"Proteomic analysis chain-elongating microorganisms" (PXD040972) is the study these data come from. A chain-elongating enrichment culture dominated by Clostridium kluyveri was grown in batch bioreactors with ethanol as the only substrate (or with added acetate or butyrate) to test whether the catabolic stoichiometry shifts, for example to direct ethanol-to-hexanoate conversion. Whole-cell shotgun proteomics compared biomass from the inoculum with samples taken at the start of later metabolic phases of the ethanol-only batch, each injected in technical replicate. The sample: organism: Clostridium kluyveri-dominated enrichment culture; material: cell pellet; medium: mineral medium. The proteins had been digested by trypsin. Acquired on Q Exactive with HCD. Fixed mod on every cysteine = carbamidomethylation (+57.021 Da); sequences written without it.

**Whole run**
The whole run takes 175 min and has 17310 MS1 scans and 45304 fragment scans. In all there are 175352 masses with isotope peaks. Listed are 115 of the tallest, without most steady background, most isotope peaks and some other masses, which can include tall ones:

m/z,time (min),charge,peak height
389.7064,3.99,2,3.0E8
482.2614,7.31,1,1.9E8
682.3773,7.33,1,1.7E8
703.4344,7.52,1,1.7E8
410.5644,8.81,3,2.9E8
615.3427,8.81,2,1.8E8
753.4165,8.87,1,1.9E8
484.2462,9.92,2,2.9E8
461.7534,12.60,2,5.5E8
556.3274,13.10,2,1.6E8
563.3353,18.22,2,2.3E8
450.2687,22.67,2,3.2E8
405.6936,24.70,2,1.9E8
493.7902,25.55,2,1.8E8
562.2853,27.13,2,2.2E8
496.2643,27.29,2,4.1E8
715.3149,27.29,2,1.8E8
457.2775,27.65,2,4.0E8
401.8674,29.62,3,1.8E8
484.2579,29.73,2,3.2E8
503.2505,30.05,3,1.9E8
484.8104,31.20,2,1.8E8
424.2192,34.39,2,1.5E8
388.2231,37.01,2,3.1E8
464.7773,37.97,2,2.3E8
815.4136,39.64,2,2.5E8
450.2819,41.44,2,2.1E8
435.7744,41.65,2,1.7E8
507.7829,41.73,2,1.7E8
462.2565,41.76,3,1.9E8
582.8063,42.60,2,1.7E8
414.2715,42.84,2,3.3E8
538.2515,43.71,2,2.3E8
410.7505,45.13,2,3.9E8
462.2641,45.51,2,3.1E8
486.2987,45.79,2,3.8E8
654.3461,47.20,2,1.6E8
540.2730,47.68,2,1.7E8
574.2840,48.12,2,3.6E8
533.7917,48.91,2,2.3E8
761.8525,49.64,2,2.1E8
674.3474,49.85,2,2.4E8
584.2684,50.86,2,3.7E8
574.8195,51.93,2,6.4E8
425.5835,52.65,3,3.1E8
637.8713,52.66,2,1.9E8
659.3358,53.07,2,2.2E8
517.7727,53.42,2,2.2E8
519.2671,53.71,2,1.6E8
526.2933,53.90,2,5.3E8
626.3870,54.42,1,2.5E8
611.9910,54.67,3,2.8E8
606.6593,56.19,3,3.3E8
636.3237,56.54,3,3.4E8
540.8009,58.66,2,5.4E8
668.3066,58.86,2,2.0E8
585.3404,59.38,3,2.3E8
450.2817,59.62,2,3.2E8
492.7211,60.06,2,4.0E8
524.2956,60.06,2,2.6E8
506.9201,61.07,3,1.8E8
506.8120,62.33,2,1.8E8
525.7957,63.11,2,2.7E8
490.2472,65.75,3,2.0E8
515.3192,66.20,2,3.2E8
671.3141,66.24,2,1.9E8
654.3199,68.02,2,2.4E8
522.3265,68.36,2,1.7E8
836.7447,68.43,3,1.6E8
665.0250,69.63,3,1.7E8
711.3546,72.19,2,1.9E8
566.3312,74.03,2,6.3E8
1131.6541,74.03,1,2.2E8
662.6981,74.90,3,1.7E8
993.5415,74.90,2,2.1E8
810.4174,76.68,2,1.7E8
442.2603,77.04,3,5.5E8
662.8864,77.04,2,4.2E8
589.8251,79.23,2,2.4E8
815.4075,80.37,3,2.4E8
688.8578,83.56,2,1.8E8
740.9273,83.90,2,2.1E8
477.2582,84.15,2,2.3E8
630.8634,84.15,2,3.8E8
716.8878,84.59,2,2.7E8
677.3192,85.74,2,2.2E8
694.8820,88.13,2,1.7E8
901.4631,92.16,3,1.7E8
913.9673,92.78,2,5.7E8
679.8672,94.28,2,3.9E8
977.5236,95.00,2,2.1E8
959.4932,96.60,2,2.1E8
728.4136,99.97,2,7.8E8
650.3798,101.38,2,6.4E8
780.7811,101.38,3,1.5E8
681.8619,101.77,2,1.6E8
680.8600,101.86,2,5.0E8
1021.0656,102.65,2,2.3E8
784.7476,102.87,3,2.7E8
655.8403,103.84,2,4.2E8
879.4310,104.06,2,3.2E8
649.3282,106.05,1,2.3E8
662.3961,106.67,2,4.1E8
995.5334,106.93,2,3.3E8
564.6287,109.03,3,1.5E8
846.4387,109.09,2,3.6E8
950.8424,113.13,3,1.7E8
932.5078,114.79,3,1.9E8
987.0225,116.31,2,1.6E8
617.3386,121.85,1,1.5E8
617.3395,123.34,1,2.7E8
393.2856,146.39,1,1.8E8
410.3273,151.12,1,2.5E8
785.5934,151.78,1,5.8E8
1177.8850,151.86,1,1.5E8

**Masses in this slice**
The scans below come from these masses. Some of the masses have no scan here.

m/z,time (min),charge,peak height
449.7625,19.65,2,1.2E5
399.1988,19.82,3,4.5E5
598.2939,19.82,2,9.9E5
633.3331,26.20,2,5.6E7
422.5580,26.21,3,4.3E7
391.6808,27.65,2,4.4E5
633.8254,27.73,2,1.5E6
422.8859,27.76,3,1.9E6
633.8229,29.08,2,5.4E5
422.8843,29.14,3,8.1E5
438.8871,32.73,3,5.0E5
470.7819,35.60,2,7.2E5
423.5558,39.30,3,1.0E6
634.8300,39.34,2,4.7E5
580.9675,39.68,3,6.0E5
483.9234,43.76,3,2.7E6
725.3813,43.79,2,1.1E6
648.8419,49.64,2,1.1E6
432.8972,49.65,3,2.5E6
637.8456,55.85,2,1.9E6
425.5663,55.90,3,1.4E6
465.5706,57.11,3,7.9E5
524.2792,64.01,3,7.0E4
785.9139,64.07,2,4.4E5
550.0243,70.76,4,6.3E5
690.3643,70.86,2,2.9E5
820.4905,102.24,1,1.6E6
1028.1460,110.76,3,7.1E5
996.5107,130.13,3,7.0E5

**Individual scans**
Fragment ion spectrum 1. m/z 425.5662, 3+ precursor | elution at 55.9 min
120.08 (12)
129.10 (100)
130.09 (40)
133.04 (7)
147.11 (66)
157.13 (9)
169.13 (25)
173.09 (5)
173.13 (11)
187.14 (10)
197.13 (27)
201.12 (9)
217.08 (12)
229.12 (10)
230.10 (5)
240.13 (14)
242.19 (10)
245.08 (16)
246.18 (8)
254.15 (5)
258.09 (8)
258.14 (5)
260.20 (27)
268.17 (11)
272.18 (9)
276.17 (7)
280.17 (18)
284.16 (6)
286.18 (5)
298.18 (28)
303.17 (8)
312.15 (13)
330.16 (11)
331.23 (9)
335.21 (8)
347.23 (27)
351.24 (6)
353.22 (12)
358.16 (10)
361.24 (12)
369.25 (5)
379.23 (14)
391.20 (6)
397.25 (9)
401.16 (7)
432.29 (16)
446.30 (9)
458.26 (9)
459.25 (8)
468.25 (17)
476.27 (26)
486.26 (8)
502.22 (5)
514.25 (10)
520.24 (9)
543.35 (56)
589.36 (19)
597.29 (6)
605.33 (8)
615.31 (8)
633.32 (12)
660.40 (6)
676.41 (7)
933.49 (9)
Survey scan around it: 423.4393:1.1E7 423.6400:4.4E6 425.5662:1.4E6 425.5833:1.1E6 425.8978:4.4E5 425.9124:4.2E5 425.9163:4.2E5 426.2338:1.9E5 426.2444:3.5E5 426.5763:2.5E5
Fragment assignments:
* 129.10 = y1-H2O
* 147.11 = y1
* 130.09 = y1-NH3
* 260.20 = y2
* 476.27 = y4
* 589.36 = y5
* 468.25 = b4-H2O
* 240.13 = b2-H2O
* 312.15 = int(LDT-H2O)
* 361.24 = y3
* 353.22 = b3-H2O
* 330.16 = int(LDT)
* 358.16 = int(LDE)
* 458.26 = y4-H2O
* 486.26 = b4
* 459.25 = y4-NH3
* 660.40 = y6
* 597.29 = b5-H2O
* 286.18 = y5-H2O++
* 258.14 = b2
Sequence: EKLDEALDTIK
ID confidence: 99%
Further peaks fit a co-eluting peptide: IKTPCMLTAIK (3+, m/z 425.91): b2 242.19, y3 331.23, y4 432.29, y6 676.41, y8 933.49

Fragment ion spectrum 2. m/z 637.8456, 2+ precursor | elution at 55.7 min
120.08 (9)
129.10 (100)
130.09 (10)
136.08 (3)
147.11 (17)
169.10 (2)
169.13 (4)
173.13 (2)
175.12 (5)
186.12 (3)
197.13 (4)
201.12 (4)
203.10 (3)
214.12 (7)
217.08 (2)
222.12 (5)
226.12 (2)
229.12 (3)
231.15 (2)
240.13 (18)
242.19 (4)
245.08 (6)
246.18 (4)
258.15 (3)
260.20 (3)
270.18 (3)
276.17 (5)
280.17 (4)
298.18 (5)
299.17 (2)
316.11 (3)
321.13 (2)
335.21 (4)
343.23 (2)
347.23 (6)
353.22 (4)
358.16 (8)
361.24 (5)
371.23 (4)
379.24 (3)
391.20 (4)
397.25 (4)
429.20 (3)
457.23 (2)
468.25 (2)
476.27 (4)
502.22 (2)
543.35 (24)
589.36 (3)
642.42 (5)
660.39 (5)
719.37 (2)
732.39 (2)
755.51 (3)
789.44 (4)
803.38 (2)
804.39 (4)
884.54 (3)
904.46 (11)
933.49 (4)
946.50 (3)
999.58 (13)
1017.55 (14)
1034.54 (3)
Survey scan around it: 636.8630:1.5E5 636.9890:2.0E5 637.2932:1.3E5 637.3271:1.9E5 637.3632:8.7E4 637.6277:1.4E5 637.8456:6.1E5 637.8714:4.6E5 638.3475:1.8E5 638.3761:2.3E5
Same neutral mass as scan 1, in a different charge state and at about the same time. Shared peaks include scan 1's b2, y1, y2, y3, y4, y5 and y6.
Fragment assignments:
* 129.10 = y1-H2O
* 240.13 = b2-H2O
* 147.11 = y1
* 1017.55 = y9
* 904.46 = y8
* 130.09 = y1-NH3
* 358.16 = int(LDE)
* 361.24 = y3
* 660.39 = y6
* 371.23 = b3
* 353.22 = b3-H2O
* 476.27 = y4
* 789.44 = y7
* 242.19 = y2-H2O
* 260.20 = y2
* 258.15 = b2
* 429.20 = int(LDEA)
* 316.11 = int(DEA)
* 589.36 = y5
* 468.25 = b4-H2O
* 343.23 = a3
Sequence: EKLDEALDTIK
ID confidence: 99%
Further peaks fit a co-eluting peptide: FKDEIVPVTVK (2+, m/z 637.87): y2 246.18, b2 276.17, y3 347.23, b3 391.20, y5 543.35, y6 642.42, b6 732.39, y7 755.51, y8 884.54, y9 999.58

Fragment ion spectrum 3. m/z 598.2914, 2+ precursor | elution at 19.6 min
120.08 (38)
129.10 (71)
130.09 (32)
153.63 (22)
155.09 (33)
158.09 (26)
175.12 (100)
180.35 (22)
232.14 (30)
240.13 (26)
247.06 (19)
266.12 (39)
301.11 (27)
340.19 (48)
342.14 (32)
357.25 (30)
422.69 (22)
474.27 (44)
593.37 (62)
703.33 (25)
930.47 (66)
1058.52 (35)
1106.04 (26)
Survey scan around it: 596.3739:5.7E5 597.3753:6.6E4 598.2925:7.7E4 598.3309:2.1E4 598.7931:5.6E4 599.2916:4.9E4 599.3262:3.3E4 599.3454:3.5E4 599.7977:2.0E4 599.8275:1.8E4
Fragment assignments:
* 175.12 = y1
* 930.47 = y8
* 474.27 = y4
* 266.12 = b2
* 1058.52 = y9
* 158.09 = y1-NH3
* 703.33 = y6
Sequence: HQNINDIADR
ID confidence: 99%

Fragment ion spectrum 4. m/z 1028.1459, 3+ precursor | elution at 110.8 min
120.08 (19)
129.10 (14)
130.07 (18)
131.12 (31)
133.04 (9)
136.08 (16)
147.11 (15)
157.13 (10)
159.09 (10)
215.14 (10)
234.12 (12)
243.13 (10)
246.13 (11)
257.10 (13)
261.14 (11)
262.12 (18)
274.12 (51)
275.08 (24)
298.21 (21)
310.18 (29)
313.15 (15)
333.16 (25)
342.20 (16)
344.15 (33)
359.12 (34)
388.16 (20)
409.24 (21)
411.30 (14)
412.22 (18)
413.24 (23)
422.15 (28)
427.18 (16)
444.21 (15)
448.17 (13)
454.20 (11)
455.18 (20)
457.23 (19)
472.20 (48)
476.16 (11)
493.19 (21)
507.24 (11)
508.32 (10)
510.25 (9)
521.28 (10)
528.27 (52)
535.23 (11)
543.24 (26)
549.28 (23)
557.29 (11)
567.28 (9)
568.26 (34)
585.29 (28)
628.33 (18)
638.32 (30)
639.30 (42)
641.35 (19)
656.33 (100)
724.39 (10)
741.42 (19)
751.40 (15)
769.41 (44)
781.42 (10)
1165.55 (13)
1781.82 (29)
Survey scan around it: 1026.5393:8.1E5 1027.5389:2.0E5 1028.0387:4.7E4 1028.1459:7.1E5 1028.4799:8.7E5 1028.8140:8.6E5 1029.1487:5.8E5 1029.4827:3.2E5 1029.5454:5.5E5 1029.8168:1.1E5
Fragment assignments:
* 656.33 = y11++
* 274.12 = b2
* 310.18 = y2
* 1781.82 = y15
* 422.15 = int(CNF)
* 333.16 = int(NFA)
* 549.28 = int(PTNVH)
* 493.19 = int(CNFA)
* 409.24 = y3
* 388.16 = b3
* 120.08 = imm F
* 412.22 = int(PTNV)
* 136.08 = imm Y
* 313.15 = int(PTN)
* 147.11 = y1
* 129.10 = y1-H2O
* 1165.55 = y20++
* 535.23 = b4
* 246.13 = a2
* 507.24 = a4
* 508.32 = y4
* 159.09 = imm W
* 781.42 = y6
* 133.04 = imm C(cam)
Sequence: ICNFAFPTNVHPEEDTSLNDWSVVYK
ID confidence: 90%

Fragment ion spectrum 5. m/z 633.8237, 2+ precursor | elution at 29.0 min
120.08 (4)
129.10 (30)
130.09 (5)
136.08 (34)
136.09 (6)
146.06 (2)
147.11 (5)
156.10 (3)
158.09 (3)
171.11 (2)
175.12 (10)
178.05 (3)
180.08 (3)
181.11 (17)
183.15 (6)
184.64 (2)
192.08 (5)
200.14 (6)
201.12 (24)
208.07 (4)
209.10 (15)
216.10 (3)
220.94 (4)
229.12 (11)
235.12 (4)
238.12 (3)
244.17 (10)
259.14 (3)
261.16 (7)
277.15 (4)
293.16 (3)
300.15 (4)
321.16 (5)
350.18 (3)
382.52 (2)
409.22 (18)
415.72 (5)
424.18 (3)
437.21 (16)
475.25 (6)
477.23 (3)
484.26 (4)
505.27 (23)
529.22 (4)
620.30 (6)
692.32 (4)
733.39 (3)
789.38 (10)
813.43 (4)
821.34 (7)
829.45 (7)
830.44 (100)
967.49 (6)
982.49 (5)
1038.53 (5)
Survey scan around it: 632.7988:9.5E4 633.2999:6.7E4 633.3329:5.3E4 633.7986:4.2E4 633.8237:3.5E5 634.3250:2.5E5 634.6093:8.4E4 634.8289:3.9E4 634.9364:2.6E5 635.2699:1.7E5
Fragment assignments:
* 830.44 = y7
* 201.12 = a2
* 505.27 = y4
* 409.22 = a4
* 181.11 = int(AH-CO)
* 437.21 = b4
* 209.10 = int(AH)
* 229.12 = b2
* 175.12 = y1
* 967.49 = y8
* 475.25 = y8-H2O++
* 620.30 = y5
* 415.72 = y7++
* 1038.53 = y9
* 484.26 = y8++
* 235.12 = int(HP)
* 300.15 = b3
* 733.39 = y6
* 259.14 = y2-NH3
* 158.09 = y1-NH3
Sequence: DIAHPIN[+0.9840]TQTR
ID confidence: 98%

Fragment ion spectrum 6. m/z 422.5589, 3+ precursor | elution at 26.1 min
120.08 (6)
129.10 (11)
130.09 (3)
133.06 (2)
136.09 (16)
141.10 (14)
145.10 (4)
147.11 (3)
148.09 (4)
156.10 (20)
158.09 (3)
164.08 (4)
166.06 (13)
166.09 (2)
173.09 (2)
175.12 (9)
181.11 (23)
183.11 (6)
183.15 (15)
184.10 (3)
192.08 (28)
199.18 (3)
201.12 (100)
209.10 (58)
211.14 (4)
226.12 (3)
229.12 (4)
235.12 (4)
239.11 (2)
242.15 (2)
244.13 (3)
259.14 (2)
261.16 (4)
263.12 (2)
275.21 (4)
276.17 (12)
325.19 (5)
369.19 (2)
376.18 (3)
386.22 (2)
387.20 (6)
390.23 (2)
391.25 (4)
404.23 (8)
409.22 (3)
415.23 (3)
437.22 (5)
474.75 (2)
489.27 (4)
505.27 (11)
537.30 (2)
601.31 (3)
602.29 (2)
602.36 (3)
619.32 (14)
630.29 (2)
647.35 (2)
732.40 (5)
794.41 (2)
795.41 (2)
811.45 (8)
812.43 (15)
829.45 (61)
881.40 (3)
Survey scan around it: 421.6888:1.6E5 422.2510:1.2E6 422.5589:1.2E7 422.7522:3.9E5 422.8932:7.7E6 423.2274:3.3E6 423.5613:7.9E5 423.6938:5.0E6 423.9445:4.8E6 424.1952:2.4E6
Against scan 5, this peptide measures about 0.98 Da lighter. The peaks in common include scan 5's b2, b4, y1 and y4. Moved by the same mass, divided by the ion's charge: scan 5's y5 to 619.32, y6 to 732.40, y7 to 829.45, y7++ to 415.23.
Fragment assignments:
* 201.12 = a2
* 829.45 = y7
* 209.10 = int(AH)
* 181.11 = int(AH-CO)
* 812.43 = y7-NH3
* 183.15 = int(PI-CO)
* 619.32 = y5
* 276.17 = y2
* 505.27 = y4
* 175.12 = y1
* 404.23 = y3
* 811.45 = y7-H2O
* 387.20 = y3-NH3
* 437.22 = b4
* 732.40 = y6
* 325.19 = int(PIN)
* 211.14 = int(PI)
* 229.12 = b2
* 235.12 = int(HP)
* 158.09 = y1-NH3
* 409.22 = a4
* 601.31 = y5-H2O
* 415.23 = y7++
* 602.29 = y5-NH3
* 259.14 = y2-NH3
* 647.35 = b6
* 474.75 = y8-H2O++
* 386.22 = y3-H2O
Sequence: DIAHPINTQTR
ID confidence: 99%

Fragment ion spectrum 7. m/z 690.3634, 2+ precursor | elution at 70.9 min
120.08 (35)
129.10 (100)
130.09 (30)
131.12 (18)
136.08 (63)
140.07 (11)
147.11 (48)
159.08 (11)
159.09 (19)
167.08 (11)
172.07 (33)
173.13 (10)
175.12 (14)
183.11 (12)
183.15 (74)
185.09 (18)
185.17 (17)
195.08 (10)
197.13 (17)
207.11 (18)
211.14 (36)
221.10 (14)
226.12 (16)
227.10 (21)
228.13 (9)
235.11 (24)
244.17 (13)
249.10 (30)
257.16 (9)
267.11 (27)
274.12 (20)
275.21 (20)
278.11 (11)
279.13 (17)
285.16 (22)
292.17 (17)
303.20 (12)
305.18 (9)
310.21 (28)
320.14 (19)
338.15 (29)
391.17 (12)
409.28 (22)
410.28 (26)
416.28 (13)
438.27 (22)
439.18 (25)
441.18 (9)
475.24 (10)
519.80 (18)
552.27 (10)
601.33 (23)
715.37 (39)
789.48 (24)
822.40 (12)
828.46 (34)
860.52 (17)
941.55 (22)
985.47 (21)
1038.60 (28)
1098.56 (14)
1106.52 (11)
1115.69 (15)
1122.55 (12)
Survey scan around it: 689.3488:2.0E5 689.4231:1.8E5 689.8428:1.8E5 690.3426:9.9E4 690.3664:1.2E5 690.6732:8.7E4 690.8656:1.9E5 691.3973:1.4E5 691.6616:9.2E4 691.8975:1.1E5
Fragment assignments:
* 129.10 = y1-H2O
* 136.08 = imm Y
* 147.11 = y1
* 715.37 = y5
* 828.46 = y6
* 130.09 = y1-NH3
* 1038.60 = y8
* 439.18 = b4
* 601.33 = y4
* 941.55 = y7
* 438.27 = y3
* 275.21 = y2
* 185.09 = a2
* 519.80 = y8++
* 195.08 = b2-H2O
* 552.27 = b5
* 441.18 = int(NYY)
Sequence: [-17.0265]-QTEPLINYYKK
ID confidence: 99%

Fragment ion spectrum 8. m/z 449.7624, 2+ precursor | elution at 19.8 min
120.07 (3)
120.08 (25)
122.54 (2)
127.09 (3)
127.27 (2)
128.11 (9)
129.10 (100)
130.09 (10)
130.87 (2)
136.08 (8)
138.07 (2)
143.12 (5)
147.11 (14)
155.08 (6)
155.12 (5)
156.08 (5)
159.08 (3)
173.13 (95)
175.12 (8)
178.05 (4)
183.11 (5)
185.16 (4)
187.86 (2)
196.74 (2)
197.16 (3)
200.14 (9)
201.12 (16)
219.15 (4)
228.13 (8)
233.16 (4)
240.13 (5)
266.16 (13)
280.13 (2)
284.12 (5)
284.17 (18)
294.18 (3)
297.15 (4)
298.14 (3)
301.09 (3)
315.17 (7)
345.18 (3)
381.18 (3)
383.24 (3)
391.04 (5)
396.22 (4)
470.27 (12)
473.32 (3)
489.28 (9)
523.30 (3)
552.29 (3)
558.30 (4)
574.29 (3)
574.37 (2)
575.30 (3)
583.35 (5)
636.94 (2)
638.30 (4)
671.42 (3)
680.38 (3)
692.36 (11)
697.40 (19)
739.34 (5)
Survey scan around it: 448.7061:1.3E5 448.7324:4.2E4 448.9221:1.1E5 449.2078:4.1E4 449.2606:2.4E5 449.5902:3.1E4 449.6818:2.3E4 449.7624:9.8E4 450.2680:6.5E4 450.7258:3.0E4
Fragment assignments:
* 129.10 = y1-H2O
* 173.13 = a2
* 697.40 = y6
* 284.17 = y2
* 201.12 = b2
* 147.11 = y1
* 266.16 = y2-H2O
* 470.27 = y4
* 130.09 = y1-NH3
* 315.17 = b3
* 583.35 = y5
* 183.11 = b2-H2O
* 297.15 = b3-H2O
* 298.14 = b3-NH3
* 680.38 = y6-NH3
* 383.24 = y3
Sequence: SINISVHK via the M+1 peak
ID confidence: 99%

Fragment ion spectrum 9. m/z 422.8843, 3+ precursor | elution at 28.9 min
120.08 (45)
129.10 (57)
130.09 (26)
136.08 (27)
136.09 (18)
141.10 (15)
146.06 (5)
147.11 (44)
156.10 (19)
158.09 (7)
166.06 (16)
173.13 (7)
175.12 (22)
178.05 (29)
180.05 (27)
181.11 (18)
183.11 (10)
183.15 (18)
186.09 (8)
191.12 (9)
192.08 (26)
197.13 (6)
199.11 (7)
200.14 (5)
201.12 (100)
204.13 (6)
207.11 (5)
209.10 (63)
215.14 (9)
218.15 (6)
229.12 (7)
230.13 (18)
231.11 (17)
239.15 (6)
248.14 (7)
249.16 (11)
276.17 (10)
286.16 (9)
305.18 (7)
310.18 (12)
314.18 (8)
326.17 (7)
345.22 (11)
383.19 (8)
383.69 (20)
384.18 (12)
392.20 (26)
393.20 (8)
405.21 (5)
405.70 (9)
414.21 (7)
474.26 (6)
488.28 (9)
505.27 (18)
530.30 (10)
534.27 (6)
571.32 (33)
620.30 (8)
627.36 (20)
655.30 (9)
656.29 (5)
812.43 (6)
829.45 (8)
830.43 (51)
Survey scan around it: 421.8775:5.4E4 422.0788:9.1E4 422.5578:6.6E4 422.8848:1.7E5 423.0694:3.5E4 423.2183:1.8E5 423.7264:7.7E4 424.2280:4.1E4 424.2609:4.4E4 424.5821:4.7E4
The same neutral mass as scan 5, at another charge and at about the same time. Shared peaks include scan 5's b2, y1, y4, y5 and y7.
Fragment assignments:
* 201.12 = a2
* 830.43 = y7
* 175.12 = y1
* 505.27 = y4
* 276.17 = y2
* 620.30 = y5
* 158.09 = y1-NH3
* 229.12 = b2
* 326.17 = int(PIN[+0.9840])
* 534.27 = b5
* 812.43 = y7-H2O
Sequence: DIAHPIN[+0.9840]TQTR
ID confidence: 95%

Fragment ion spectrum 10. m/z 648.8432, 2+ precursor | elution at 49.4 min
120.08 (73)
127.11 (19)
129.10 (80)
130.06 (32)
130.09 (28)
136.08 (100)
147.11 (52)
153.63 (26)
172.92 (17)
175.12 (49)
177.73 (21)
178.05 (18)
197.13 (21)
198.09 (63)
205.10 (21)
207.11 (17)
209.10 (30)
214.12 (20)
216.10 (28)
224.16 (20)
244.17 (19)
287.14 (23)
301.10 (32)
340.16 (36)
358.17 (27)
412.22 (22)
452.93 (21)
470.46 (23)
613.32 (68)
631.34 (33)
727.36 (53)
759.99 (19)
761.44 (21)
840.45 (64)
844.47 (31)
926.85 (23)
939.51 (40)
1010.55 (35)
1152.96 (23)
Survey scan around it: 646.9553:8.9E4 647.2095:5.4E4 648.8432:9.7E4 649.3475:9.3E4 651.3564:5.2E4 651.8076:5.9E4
Fragment assignments:
* 120.08 = imm F
* 613.32 = y5
* 840.45 = y7
* 198.09 = b3-H2O
* 727.36 = y6
* 175.12 = y1
* 939.51 = y8
* 340.16 = b5-H2O
* 1010.55 = y9
* 216.10 = b3
* 358.17 = b5
* 287.14 = b4
* 412.22 = y7-NH3++
* 205.10 = int(FG)
* 214.12 = int(AAA)
Sequence: GSAAAVLNPHFGR
ID confidence: 99%

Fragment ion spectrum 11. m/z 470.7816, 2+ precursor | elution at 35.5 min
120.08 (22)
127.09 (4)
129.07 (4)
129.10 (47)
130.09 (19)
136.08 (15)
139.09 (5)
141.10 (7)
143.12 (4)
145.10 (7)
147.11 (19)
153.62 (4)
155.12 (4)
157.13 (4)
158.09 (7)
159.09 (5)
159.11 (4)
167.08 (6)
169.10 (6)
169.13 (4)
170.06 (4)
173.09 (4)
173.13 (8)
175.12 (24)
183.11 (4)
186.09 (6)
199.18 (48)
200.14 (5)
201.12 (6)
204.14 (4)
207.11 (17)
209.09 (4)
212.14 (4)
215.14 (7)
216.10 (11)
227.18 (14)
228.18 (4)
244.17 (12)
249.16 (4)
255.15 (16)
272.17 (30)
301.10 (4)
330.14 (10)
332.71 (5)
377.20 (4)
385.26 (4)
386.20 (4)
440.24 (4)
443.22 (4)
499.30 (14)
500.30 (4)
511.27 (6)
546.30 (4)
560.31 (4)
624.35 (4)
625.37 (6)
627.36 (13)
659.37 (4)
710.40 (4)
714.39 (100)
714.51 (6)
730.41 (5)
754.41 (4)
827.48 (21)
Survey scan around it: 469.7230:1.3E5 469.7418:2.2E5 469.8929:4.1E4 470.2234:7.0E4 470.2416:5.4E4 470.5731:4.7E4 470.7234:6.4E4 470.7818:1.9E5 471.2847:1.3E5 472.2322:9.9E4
Fragment assignments:
* 714.39 = y6
* 199.18 = a2
* 272.17 = y2
* 175.12 = y1
* 827.48 = y7
* 255.15 = y2-NH3
* 499.30 = y4
* 227.18 = b2
* 627.36 = y5
* 216.10 = int(SQ)
* 330.14 = int(SQN)
* 173.13 = int(IS-CO)
* 158.09 = y1-NH3
* 201.12 = int(IS)
* 183.11 = int(IS-H2O)
* 443.22 = int(ISQN)
* 385.26 = y3
Sequence: IISQNIPR
ID confidence: 99%

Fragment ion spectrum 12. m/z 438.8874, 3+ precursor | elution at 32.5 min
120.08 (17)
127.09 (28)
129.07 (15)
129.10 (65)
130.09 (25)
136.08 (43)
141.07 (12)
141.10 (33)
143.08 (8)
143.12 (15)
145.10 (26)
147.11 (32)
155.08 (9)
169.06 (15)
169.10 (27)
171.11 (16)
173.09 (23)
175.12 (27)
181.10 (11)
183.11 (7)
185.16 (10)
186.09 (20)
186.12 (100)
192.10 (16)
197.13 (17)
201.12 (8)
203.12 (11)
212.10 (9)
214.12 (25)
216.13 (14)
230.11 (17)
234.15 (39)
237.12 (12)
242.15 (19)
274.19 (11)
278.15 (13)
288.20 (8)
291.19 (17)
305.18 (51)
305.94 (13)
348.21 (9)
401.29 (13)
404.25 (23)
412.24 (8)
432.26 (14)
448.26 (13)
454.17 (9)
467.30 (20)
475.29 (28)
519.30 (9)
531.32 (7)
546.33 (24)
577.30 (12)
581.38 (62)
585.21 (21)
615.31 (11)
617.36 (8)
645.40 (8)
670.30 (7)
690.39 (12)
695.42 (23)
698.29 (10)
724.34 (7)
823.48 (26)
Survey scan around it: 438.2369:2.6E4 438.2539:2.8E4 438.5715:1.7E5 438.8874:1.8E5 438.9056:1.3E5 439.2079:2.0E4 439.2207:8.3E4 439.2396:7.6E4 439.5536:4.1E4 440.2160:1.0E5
Fragment assignments:
* 129.10 = y1-H2O
* 305.18 = y3
* 234.15 = y2
* 147.11 = y1
* 475.29 = y5
* 214.12 = int(AAA)
* 130.09 = y1-NH3
* 546.33 = y6
* 404.25 = y4
* 585.21 = b5
* 242.15 = int(AAV)
* 216.13 = y2-H2O
* 698.29 = b6
* 454.17 = int(NHSD)
* 617.36 = y7
* 670.30 = a6
Sequence: MNHSDLAAAVASK
ID confidence: 99%

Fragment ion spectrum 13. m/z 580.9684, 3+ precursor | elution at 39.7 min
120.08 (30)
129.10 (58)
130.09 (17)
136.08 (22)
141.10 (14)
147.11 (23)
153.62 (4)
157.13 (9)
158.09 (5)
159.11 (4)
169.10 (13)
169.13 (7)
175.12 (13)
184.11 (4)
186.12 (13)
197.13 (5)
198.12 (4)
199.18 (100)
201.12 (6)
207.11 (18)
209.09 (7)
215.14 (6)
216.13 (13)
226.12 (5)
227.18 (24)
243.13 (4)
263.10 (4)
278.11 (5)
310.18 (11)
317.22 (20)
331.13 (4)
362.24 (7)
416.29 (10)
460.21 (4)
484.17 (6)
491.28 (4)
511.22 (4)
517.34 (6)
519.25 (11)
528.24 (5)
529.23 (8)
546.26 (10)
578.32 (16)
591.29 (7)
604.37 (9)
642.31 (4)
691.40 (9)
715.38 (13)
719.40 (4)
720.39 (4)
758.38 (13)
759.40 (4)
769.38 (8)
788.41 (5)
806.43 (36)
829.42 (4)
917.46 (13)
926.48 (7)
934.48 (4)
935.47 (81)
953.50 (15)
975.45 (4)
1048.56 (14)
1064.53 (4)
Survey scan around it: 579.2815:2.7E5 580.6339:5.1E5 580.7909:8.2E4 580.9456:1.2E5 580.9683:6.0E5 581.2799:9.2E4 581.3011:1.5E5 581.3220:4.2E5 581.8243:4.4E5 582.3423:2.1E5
Fragment assignments:
* 129.10 = y1-H2O
* 806.43 = y7
* 120.08 = imm F
* 147.11 = y1
* 130.09 = y1-NH3
* 578.32 = y5
* 953.50 = y8
* 216.13 = b2
* 546.26 = b5
* 691.40 = y6
* 362.24 = y3
* 788.41 = y7-H2O
* 528.24 = b5-H2O
* 331.13 = int(DNT)
* 491.28 = y4
* 1064.53 = y9-NH3
* 198.12 = b2-H2O
* 642.31 = b6-NH3
Sequence: SKDNTIQFDISESKK via the M+1 peak
ID confidence: 99%

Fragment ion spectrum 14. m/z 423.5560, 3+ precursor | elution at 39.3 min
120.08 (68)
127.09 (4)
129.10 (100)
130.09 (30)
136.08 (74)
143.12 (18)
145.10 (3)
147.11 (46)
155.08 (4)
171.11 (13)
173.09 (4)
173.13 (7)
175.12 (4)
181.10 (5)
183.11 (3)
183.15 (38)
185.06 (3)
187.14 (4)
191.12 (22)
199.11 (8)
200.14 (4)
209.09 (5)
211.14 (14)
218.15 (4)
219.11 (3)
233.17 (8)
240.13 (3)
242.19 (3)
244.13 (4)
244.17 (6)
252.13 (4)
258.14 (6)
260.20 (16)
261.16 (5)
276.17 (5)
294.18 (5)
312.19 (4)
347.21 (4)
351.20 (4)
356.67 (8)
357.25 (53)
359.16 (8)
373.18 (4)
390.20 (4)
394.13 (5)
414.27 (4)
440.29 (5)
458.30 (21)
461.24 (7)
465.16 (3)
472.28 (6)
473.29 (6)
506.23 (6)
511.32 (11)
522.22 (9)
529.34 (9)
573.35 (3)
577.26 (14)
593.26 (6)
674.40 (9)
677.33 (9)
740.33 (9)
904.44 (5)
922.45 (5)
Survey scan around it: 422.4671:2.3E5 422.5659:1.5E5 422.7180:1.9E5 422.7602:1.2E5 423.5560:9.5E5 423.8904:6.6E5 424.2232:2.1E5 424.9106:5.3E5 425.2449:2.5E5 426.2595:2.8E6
Fragment assignments:
* 129.10 = y1-H2O
* 136.08 = imm Y
* 120.08 = imm F
* 357.25 = y3
* 147.11 = y1
* 183.15 = int(PI-CO)
* 130.09 = y1-NH3
* 191.12 = a2
* 458.30 = y4
* 260.20 = y2
* 577.26 = b5
* 211.14 = int(PI)
* 171.11 = int(TP-CO)
* 511.32 = y5-H2O
* 522.22 = int(KDDY)
* 740.33 = b6
* 529.34 = y5
* 359.16 = int(KDD)
* 199.11 = int(TP)
* 506.23 = int(FKDD)
* 440.29 = y4-H2O
* 181.10 = int(TP-H2O)
* 276.17 = int(FK)
* 922.45 = y8
* 294.18 = int(TPI-H2O)
* 394.13 = int(DDY)
* 904.44 = y8-H2O
* 312.19 = int(TPI)
* 173.09 = int(AT)
* 155.08 = int(AT-H2O)
* 244.13 = int(KD)
* 347.21 = b3
* 242.19 = y2-H2O
* 465.16 = int(DDYA)
* 219.11 = b2
* 145.10 = int(AT-CO)
Sequence: AFKDDYATPIK
ID confidence: 99%

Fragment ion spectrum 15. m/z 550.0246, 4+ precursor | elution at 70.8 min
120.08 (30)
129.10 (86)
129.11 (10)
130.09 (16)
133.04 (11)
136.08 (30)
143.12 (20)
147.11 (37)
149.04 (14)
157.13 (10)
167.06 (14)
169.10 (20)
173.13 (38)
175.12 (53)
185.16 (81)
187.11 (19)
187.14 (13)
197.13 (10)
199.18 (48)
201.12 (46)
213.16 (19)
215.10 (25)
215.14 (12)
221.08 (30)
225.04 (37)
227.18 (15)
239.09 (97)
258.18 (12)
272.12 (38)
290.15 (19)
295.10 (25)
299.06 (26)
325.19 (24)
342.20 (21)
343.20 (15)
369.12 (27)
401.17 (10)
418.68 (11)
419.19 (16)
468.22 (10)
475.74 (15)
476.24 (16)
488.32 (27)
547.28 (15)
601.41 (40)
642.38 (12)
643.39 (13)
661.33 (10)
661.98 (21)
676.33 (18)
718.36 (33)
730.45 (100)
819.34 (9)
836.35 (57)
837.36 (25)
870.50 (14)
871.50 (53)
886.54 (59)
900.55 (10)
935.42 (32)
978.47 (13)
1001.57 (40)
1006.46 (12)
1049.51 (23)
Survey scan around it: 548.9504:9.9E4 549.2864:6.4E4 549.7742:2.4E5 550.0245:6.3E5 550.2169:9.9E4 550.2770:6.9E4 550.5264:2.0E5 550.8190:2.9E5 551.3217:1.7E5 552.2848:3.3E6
Fragment assignments:
* 185.16 = a2
* 836.35 = y6
* 175.12 = y1
* 935.42 = y7
* 136.08 = imm Y
* 120.08 = imm F
* 661.98 = y16+++
* 342.20 = int(IID)
* 290.15 = y2
* 213.16 = b2
* 676.33 = y5
* 419.19 = y3
* 547.28 = y4
* 1006.46 = y8
* 418.68 = y6++
* 133.04 = imm C(cam)
* 468.22 = y7++
Sequence: VIIDRFEGPYAVCEKEDR via the M+1 peak
ID confidence: 99%

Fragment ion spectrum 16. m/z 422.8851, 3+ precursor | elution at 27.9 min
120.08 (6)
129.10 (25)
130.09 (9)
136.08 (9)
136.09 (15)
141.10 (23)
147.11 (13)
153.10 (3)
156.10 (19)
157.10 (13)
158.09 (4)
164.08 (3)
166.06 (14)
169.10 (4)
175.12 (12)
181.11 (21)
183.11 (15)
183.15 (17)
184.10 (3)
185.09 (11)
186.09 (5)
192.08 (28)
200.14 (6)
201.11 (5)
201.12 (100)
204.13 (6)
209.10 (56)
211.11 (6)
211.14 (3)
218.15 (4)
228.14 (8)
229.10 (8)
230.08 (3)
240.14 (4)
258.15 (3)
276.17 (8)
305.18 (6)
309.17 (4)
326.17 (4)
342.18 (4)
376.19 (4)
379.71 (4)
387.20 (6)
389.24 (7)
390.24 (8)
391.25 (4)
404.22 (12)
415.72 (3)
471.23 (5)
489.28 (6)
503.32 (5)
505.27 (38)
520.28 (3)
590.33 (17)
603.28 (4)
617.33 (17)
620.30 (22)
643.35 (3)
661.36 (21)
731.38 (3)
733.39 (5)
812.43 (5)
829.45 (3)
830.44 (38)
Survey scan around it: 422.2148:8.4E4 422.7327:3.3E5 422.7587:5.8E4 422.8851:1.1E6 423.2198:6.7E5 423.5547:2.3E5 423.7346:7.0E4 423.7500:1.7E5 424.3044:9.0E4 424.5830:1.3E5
The same neutral mass as scan 5, in a different charge state. Shared peaks include scan 5's y1, y4, y5, y6, y7 and y7++.
Fragment assignments:
* 201.12 = a2
* 830.44 = y7
* 505.27 = y4
* 620.30 = y5
* 175.12 = y1
* 404.22 = y3
* 276.17 = y2
* 387.20 = y3-NH3
* 211.11 = b2-H2O
* 812.43 = y7-H2O
* 733.39 = y6
* 158.09 = y1-NH3
* 603.28 = y5-NH3
* 326.17 = int(PIN[+0.9840])
* 415.72 = y7++
Sequence: DIAHPIN[+0.9840]TQTR
ID confidence: 99%

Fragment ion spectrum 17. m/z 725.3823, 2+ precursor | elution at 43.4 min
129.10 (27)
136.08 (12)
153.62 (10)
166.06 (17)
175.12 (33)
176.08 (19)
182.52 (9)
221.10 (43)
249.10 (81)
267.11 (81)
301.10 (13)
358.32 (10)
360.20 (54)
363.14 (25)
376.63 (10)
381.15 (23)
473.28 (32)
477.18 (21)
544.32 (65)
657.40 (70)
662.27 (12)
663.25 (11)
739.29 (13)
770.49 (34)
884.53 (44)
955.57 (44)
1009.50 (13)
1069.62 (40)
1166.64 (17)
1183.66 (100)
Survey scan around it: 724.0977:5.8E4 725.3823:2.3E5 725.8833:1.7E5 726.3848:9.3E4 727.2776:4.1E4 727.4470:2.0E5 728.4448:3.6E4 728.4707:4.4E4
Fragment assignments:
* 1183.66 = y11
* 267.11 = b2
* 249.10 = b2-H2O
* 657.40 = y6
* 544.32 = y5
* 360.20 = y3
* 884.53 = y8
* 955.57 = y9
* 1069.62 = y10
* 770.49 = y7
* 175.12 = y1
* 473.28 = y4
* 363.14 = b3-H2O
* 381.15 = b3
* 477.18 = b4-H2O
* 1166.64 = y11-NH3
* 662.27 = b6-H2O
* 663.25 = b6-NH3
Sequence: EHNNANILAIGQR
ID confidence: 99%

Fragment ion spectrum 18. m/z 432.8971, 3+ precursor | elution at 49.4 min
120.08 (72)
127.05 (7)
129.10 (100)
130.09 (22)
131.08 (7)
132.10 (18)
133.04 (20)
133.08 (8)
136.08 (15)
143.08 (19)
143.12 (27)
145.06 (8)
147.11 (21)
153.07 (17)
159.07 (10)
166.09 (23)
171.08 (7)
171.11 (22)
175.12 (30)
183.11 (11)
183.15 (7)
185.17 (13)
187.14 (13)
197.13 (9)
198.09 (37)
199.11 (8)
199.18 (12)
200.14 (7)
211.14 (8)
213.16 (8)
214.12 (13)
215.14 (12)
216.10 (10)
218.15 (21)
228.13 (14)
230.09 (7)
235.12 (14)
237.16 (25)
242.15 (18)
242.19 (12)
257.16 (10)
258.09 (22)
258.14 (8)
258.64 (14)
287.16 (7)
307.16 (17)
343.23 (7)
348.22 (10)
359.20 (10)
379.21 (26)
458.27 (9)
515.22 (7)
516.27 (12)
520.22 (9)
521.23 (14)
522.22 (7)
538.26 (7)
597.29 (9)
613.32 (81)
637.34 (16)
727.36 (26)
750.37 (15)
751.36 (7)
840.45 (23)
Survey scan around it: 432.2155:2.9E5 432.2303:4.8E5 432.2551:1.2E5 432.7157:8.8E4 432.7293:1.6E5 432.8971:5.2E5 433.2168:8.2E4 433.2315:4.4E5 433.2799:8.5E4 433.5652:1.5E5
Same neutral mass as scan 10, in a different charge state and at about the same time. The peaks in common include that scan's b3, y1, y5, y6 and y7.
Fragment assignments:
* 613.32 = y5
* 120.08 = imm F
* 198.09 = b3-H2O
* 175.12 = y1
* 379.21 = y3
* 727.36 = y6
* 840.45 = y7
* 242.15 = int(AAV)
* 307.16 = y5++
* 258.64 = y4++
* 214.12 = int(AAA)
* 516.27 = y4
* 216.10 = b3
* 145.06 = b2
* 127.05 = b2-H2O
Sequence: GSAAAVLNPHFGR
ID confidence: 99%

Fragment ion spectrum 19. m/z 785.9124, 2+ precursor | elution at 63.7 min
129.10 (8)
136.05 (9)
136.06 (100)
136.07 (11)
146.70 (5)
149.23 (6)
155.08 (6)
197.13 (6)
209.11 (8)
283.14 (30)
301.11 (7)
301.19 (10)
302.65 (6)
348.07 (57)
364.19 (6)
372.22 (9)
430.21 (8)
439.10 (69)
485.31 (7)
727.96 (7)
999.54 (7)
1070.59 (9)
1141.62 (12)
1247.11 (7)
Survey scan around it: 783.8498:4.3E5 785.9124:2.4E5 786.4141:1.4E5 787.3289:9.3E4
Fragment assignments:
* 283.14 = b3
* 1141.62 = y12
* 301.19 = y3
* 372.22 = y4
* 1070.59 = y11
* 430.21 = b4
* 129.10 = y1-H2O
* 999.54 = y10
* 485.31 = y5
* 155.08 = b2
Sequence: PGQFAANETVAIAGPK
ID confidence: 99%

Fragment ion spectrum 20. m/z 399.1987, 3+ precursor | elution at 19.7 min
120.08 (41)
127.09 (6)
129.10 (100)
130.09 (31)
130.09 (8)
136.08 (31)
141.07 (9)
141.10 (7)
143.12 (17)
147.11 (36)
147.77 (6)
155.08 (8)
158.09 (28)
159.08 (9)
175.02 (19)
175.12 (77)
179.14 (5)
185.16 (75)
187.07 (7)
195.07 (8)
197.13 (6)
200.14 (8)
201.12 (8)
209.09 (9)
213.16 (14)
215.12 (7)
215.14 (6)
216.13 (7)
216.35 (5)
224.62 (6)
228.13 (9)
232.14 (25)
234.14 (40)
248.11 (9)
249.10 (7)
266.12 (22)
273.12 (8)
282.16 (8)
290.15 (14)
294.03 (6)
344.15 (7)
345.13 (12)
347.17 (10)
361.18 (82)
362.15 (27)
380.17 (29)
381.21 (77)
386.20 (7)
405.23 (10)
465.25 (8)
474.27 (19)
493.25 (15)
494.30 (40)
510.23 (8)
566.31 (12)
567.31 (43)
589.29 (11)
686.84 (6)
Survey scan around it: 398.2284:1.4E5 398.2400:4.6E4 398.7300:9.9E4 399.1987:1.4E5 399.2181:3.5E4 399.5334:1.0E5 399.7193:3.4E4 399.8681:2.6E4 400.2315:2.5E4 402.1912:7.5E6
Same neutral mass as scan 3, at another charge and at about the same time. Recurring here: scan 3's b2, y1 and y4.
Fragment assignments:
* 361.18 = y3
* 175.12 = y1
* 380.17 = b3
* 158.09 = y1-NH3
* 362.15 = b3-H2O
* 266.12 = b2
* 474.27 = y4
* 493.25 = b4
* 290.15 = y2
* 589.29 = y5
* 248.11 = b2-H2O
* 273.12 = y2-NH3
* 249.10 = b2-NH3
Sequence: HQNINDIADR
ID confidence: 99%

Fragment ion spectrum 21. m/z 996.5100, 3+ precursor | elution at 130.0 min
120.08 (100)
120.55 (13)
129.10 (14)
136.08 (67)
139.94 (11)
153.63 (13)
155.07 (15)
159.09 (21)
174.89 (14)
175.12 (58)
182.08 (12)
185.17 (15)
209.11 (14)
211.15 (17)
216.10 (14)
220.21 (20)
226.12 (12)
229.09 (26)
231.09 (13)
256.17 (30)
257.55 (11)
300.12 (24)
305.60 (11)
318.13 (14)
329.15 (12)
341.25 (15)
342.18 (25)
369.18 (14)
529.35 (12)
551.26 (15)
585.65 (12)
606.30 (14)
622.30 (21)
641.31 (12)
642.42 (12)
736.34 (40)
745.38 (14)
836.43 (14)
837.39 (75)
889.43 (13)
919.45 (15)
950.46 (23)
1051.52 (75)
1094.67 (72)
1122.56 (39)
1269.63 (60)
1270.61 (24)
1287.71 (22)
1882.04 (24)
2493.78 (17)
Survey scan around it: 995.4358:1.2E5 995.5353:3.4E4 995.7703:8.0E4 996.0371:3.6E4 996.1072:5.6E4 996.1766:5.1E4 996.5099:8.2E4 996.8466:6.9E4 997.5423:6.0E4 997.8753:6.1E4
Fragment assignments:
* 120.08 = imm F
* 837.39 = y7
* 1051.52 = y9
* 136.08 = imm Y
* 1269.63 = y11
* 175.12 = y1
* 736.34 = y6
* 1122.56 = y10
* 256.17 = b3
* 300.12 = int(TES-H2O)
* 950.46 = y8
* 1287.71 = b12
* 622.30 = y5
* 551.26 = y4
* 216.10 = int(TN)
* 318.13 = int(TES)
* 129.10 = a2
Sequence: VGVIDANVDKYITESLFATITNANFDR via the M+1 peak
ID confidence: 90%

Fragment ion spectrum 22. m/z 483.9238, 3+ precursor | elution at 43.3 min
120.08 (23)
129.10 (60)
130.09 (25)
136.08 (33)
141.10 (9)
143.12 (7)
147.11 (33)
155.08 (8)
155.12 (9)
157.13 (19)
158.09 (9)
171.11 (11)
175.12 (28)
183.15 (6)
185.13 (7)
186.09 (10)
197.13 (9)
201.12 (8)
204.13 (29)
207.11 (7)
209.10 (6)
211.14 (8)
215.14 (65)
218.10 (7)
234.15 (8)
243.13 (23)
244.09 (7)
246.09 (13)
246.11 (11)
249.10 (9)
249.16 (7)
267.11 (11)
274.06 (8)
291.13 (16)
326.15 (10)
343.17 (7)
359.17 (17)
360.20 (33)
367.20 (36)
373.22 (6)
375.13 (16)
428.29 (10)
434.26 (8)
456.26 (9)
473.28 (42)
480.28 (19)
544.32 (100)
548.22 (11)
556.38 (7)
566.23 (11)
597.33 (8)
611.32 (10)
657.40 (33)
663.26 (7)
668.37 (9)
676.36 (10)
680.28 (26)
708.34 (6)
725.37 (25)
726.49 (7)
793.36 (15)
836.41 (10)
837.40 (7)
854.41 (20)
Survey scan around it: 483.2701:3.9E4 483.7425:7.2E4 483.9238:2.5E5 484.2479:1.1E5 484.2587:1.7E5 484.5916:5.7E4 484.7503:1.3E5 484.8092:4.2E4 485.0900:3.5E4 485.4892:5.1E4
Same neutral mass as scan 17, at another charge and at about the same time. The peaks in common include scan 17's b2, y1, y3, y4, y5 and y6.
Fragment assignments:
* 544.32 = y5
* 473.28 = y4
* 657.40 = y6
* 360.20 = y3
* 175.12 = y1
* 680.28 = b6
* 793.36 = b7
* 267.11 = b2
* 566.23 = b5
* 548.22 = b5-H2O
* 456.26 = y4-NH3
* 249.10 = b2-H2O
* 158.09 = y1-NH3
* 434.26 = y8-NH3++
* 343.17 = y3-NH3
Sequence: EHNNANILAIGQR
ID confidence: 99%

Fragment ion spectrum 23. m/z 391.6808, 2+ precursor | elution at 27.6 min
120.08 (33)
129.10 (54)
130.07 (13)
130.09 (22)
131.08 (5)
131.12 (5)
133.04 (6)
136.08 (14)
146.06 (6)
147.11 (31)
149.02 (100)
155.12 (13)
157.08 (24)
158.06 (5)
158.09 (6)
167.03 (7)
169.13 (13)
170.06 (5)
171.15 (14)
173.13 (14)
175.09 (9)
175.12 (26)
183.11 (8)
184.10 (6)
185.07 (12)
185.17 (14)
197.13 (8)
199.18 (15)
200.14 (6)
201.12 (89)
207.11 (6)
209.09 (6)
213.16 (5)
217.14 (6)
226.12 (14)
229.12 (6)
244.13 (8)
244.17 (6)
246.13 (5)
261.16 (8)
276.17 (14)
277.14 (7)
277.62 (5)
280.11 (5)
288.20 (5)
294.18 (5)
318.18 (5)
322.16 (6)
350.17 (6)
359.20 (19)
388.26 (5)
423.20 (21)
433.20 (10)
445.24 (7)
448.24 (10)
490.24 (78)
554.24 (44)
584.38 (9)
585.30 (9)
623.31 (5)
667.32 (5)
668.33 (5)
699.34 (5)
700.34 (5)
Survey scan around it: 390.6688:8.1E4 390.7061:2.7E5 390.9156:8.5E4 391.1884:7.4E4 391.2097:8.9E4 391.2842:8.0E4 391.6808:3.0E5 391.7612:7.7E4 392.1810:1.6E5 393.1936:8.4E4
Fragment assignments: no assignments
Sequence: none found

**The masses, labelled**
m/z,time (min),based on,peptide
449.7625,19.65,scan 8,SINISVHK via the M+1 peak
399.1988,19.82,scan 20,HQNINDIADR
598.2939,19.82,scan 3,HQNINDIADR
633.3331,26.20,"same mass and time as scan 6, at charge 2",DIAHPINTQTR
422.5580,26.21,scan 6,DIAHPINTQTR
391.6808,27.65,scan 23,unknown
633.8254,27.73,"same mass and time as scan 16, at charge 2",DIAHPIN[+0.9840]TQTR
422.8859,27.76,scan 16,DIAHPIN[+0.9840]TQTR
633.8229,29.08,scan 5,DIAHPIN[+0.9840]TQTR
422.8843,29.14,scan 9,DIAHPIN[+0.9840]TQTR
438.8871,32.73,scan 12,MNHSDLAAAVASK
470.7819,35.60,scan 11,IISQNIPR
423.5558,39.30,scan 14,AFKDDYATPIK
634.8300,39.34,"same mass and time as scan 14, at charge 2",AFKDDYATPIK
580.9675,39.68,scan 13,SKDNTIQFDISESKK via the M+1 peak
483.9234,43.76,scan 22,EHNNANILAIGQR
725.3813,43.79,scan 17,EHNNANILAIGQR
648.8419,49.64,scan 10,GSAAAVLNPHFGR
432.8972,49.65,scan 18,GSAAAVLNPHFGR
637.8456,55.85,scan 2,EKLDEALDTIK
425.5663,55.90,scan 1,EKLDEALDTIK
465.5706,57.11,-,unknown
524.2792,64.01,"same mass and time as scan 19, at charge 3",PGQFAANETVAIAGPK
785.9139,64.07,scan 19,PGQFAANETVAIAGPK
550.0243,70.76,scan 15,VIIDRFEGPYAVCEKEDR via the M+1 peak
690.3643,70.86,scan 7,[-17.0265]-QTEPLINYYKK
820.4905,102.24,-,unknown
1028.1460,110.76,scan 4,ICNFAFPTNVHPEEDTSLNDWSVVYK
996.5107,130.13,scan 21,VGVIDANVDKYITESLFATITNANFDR via the M+1 peak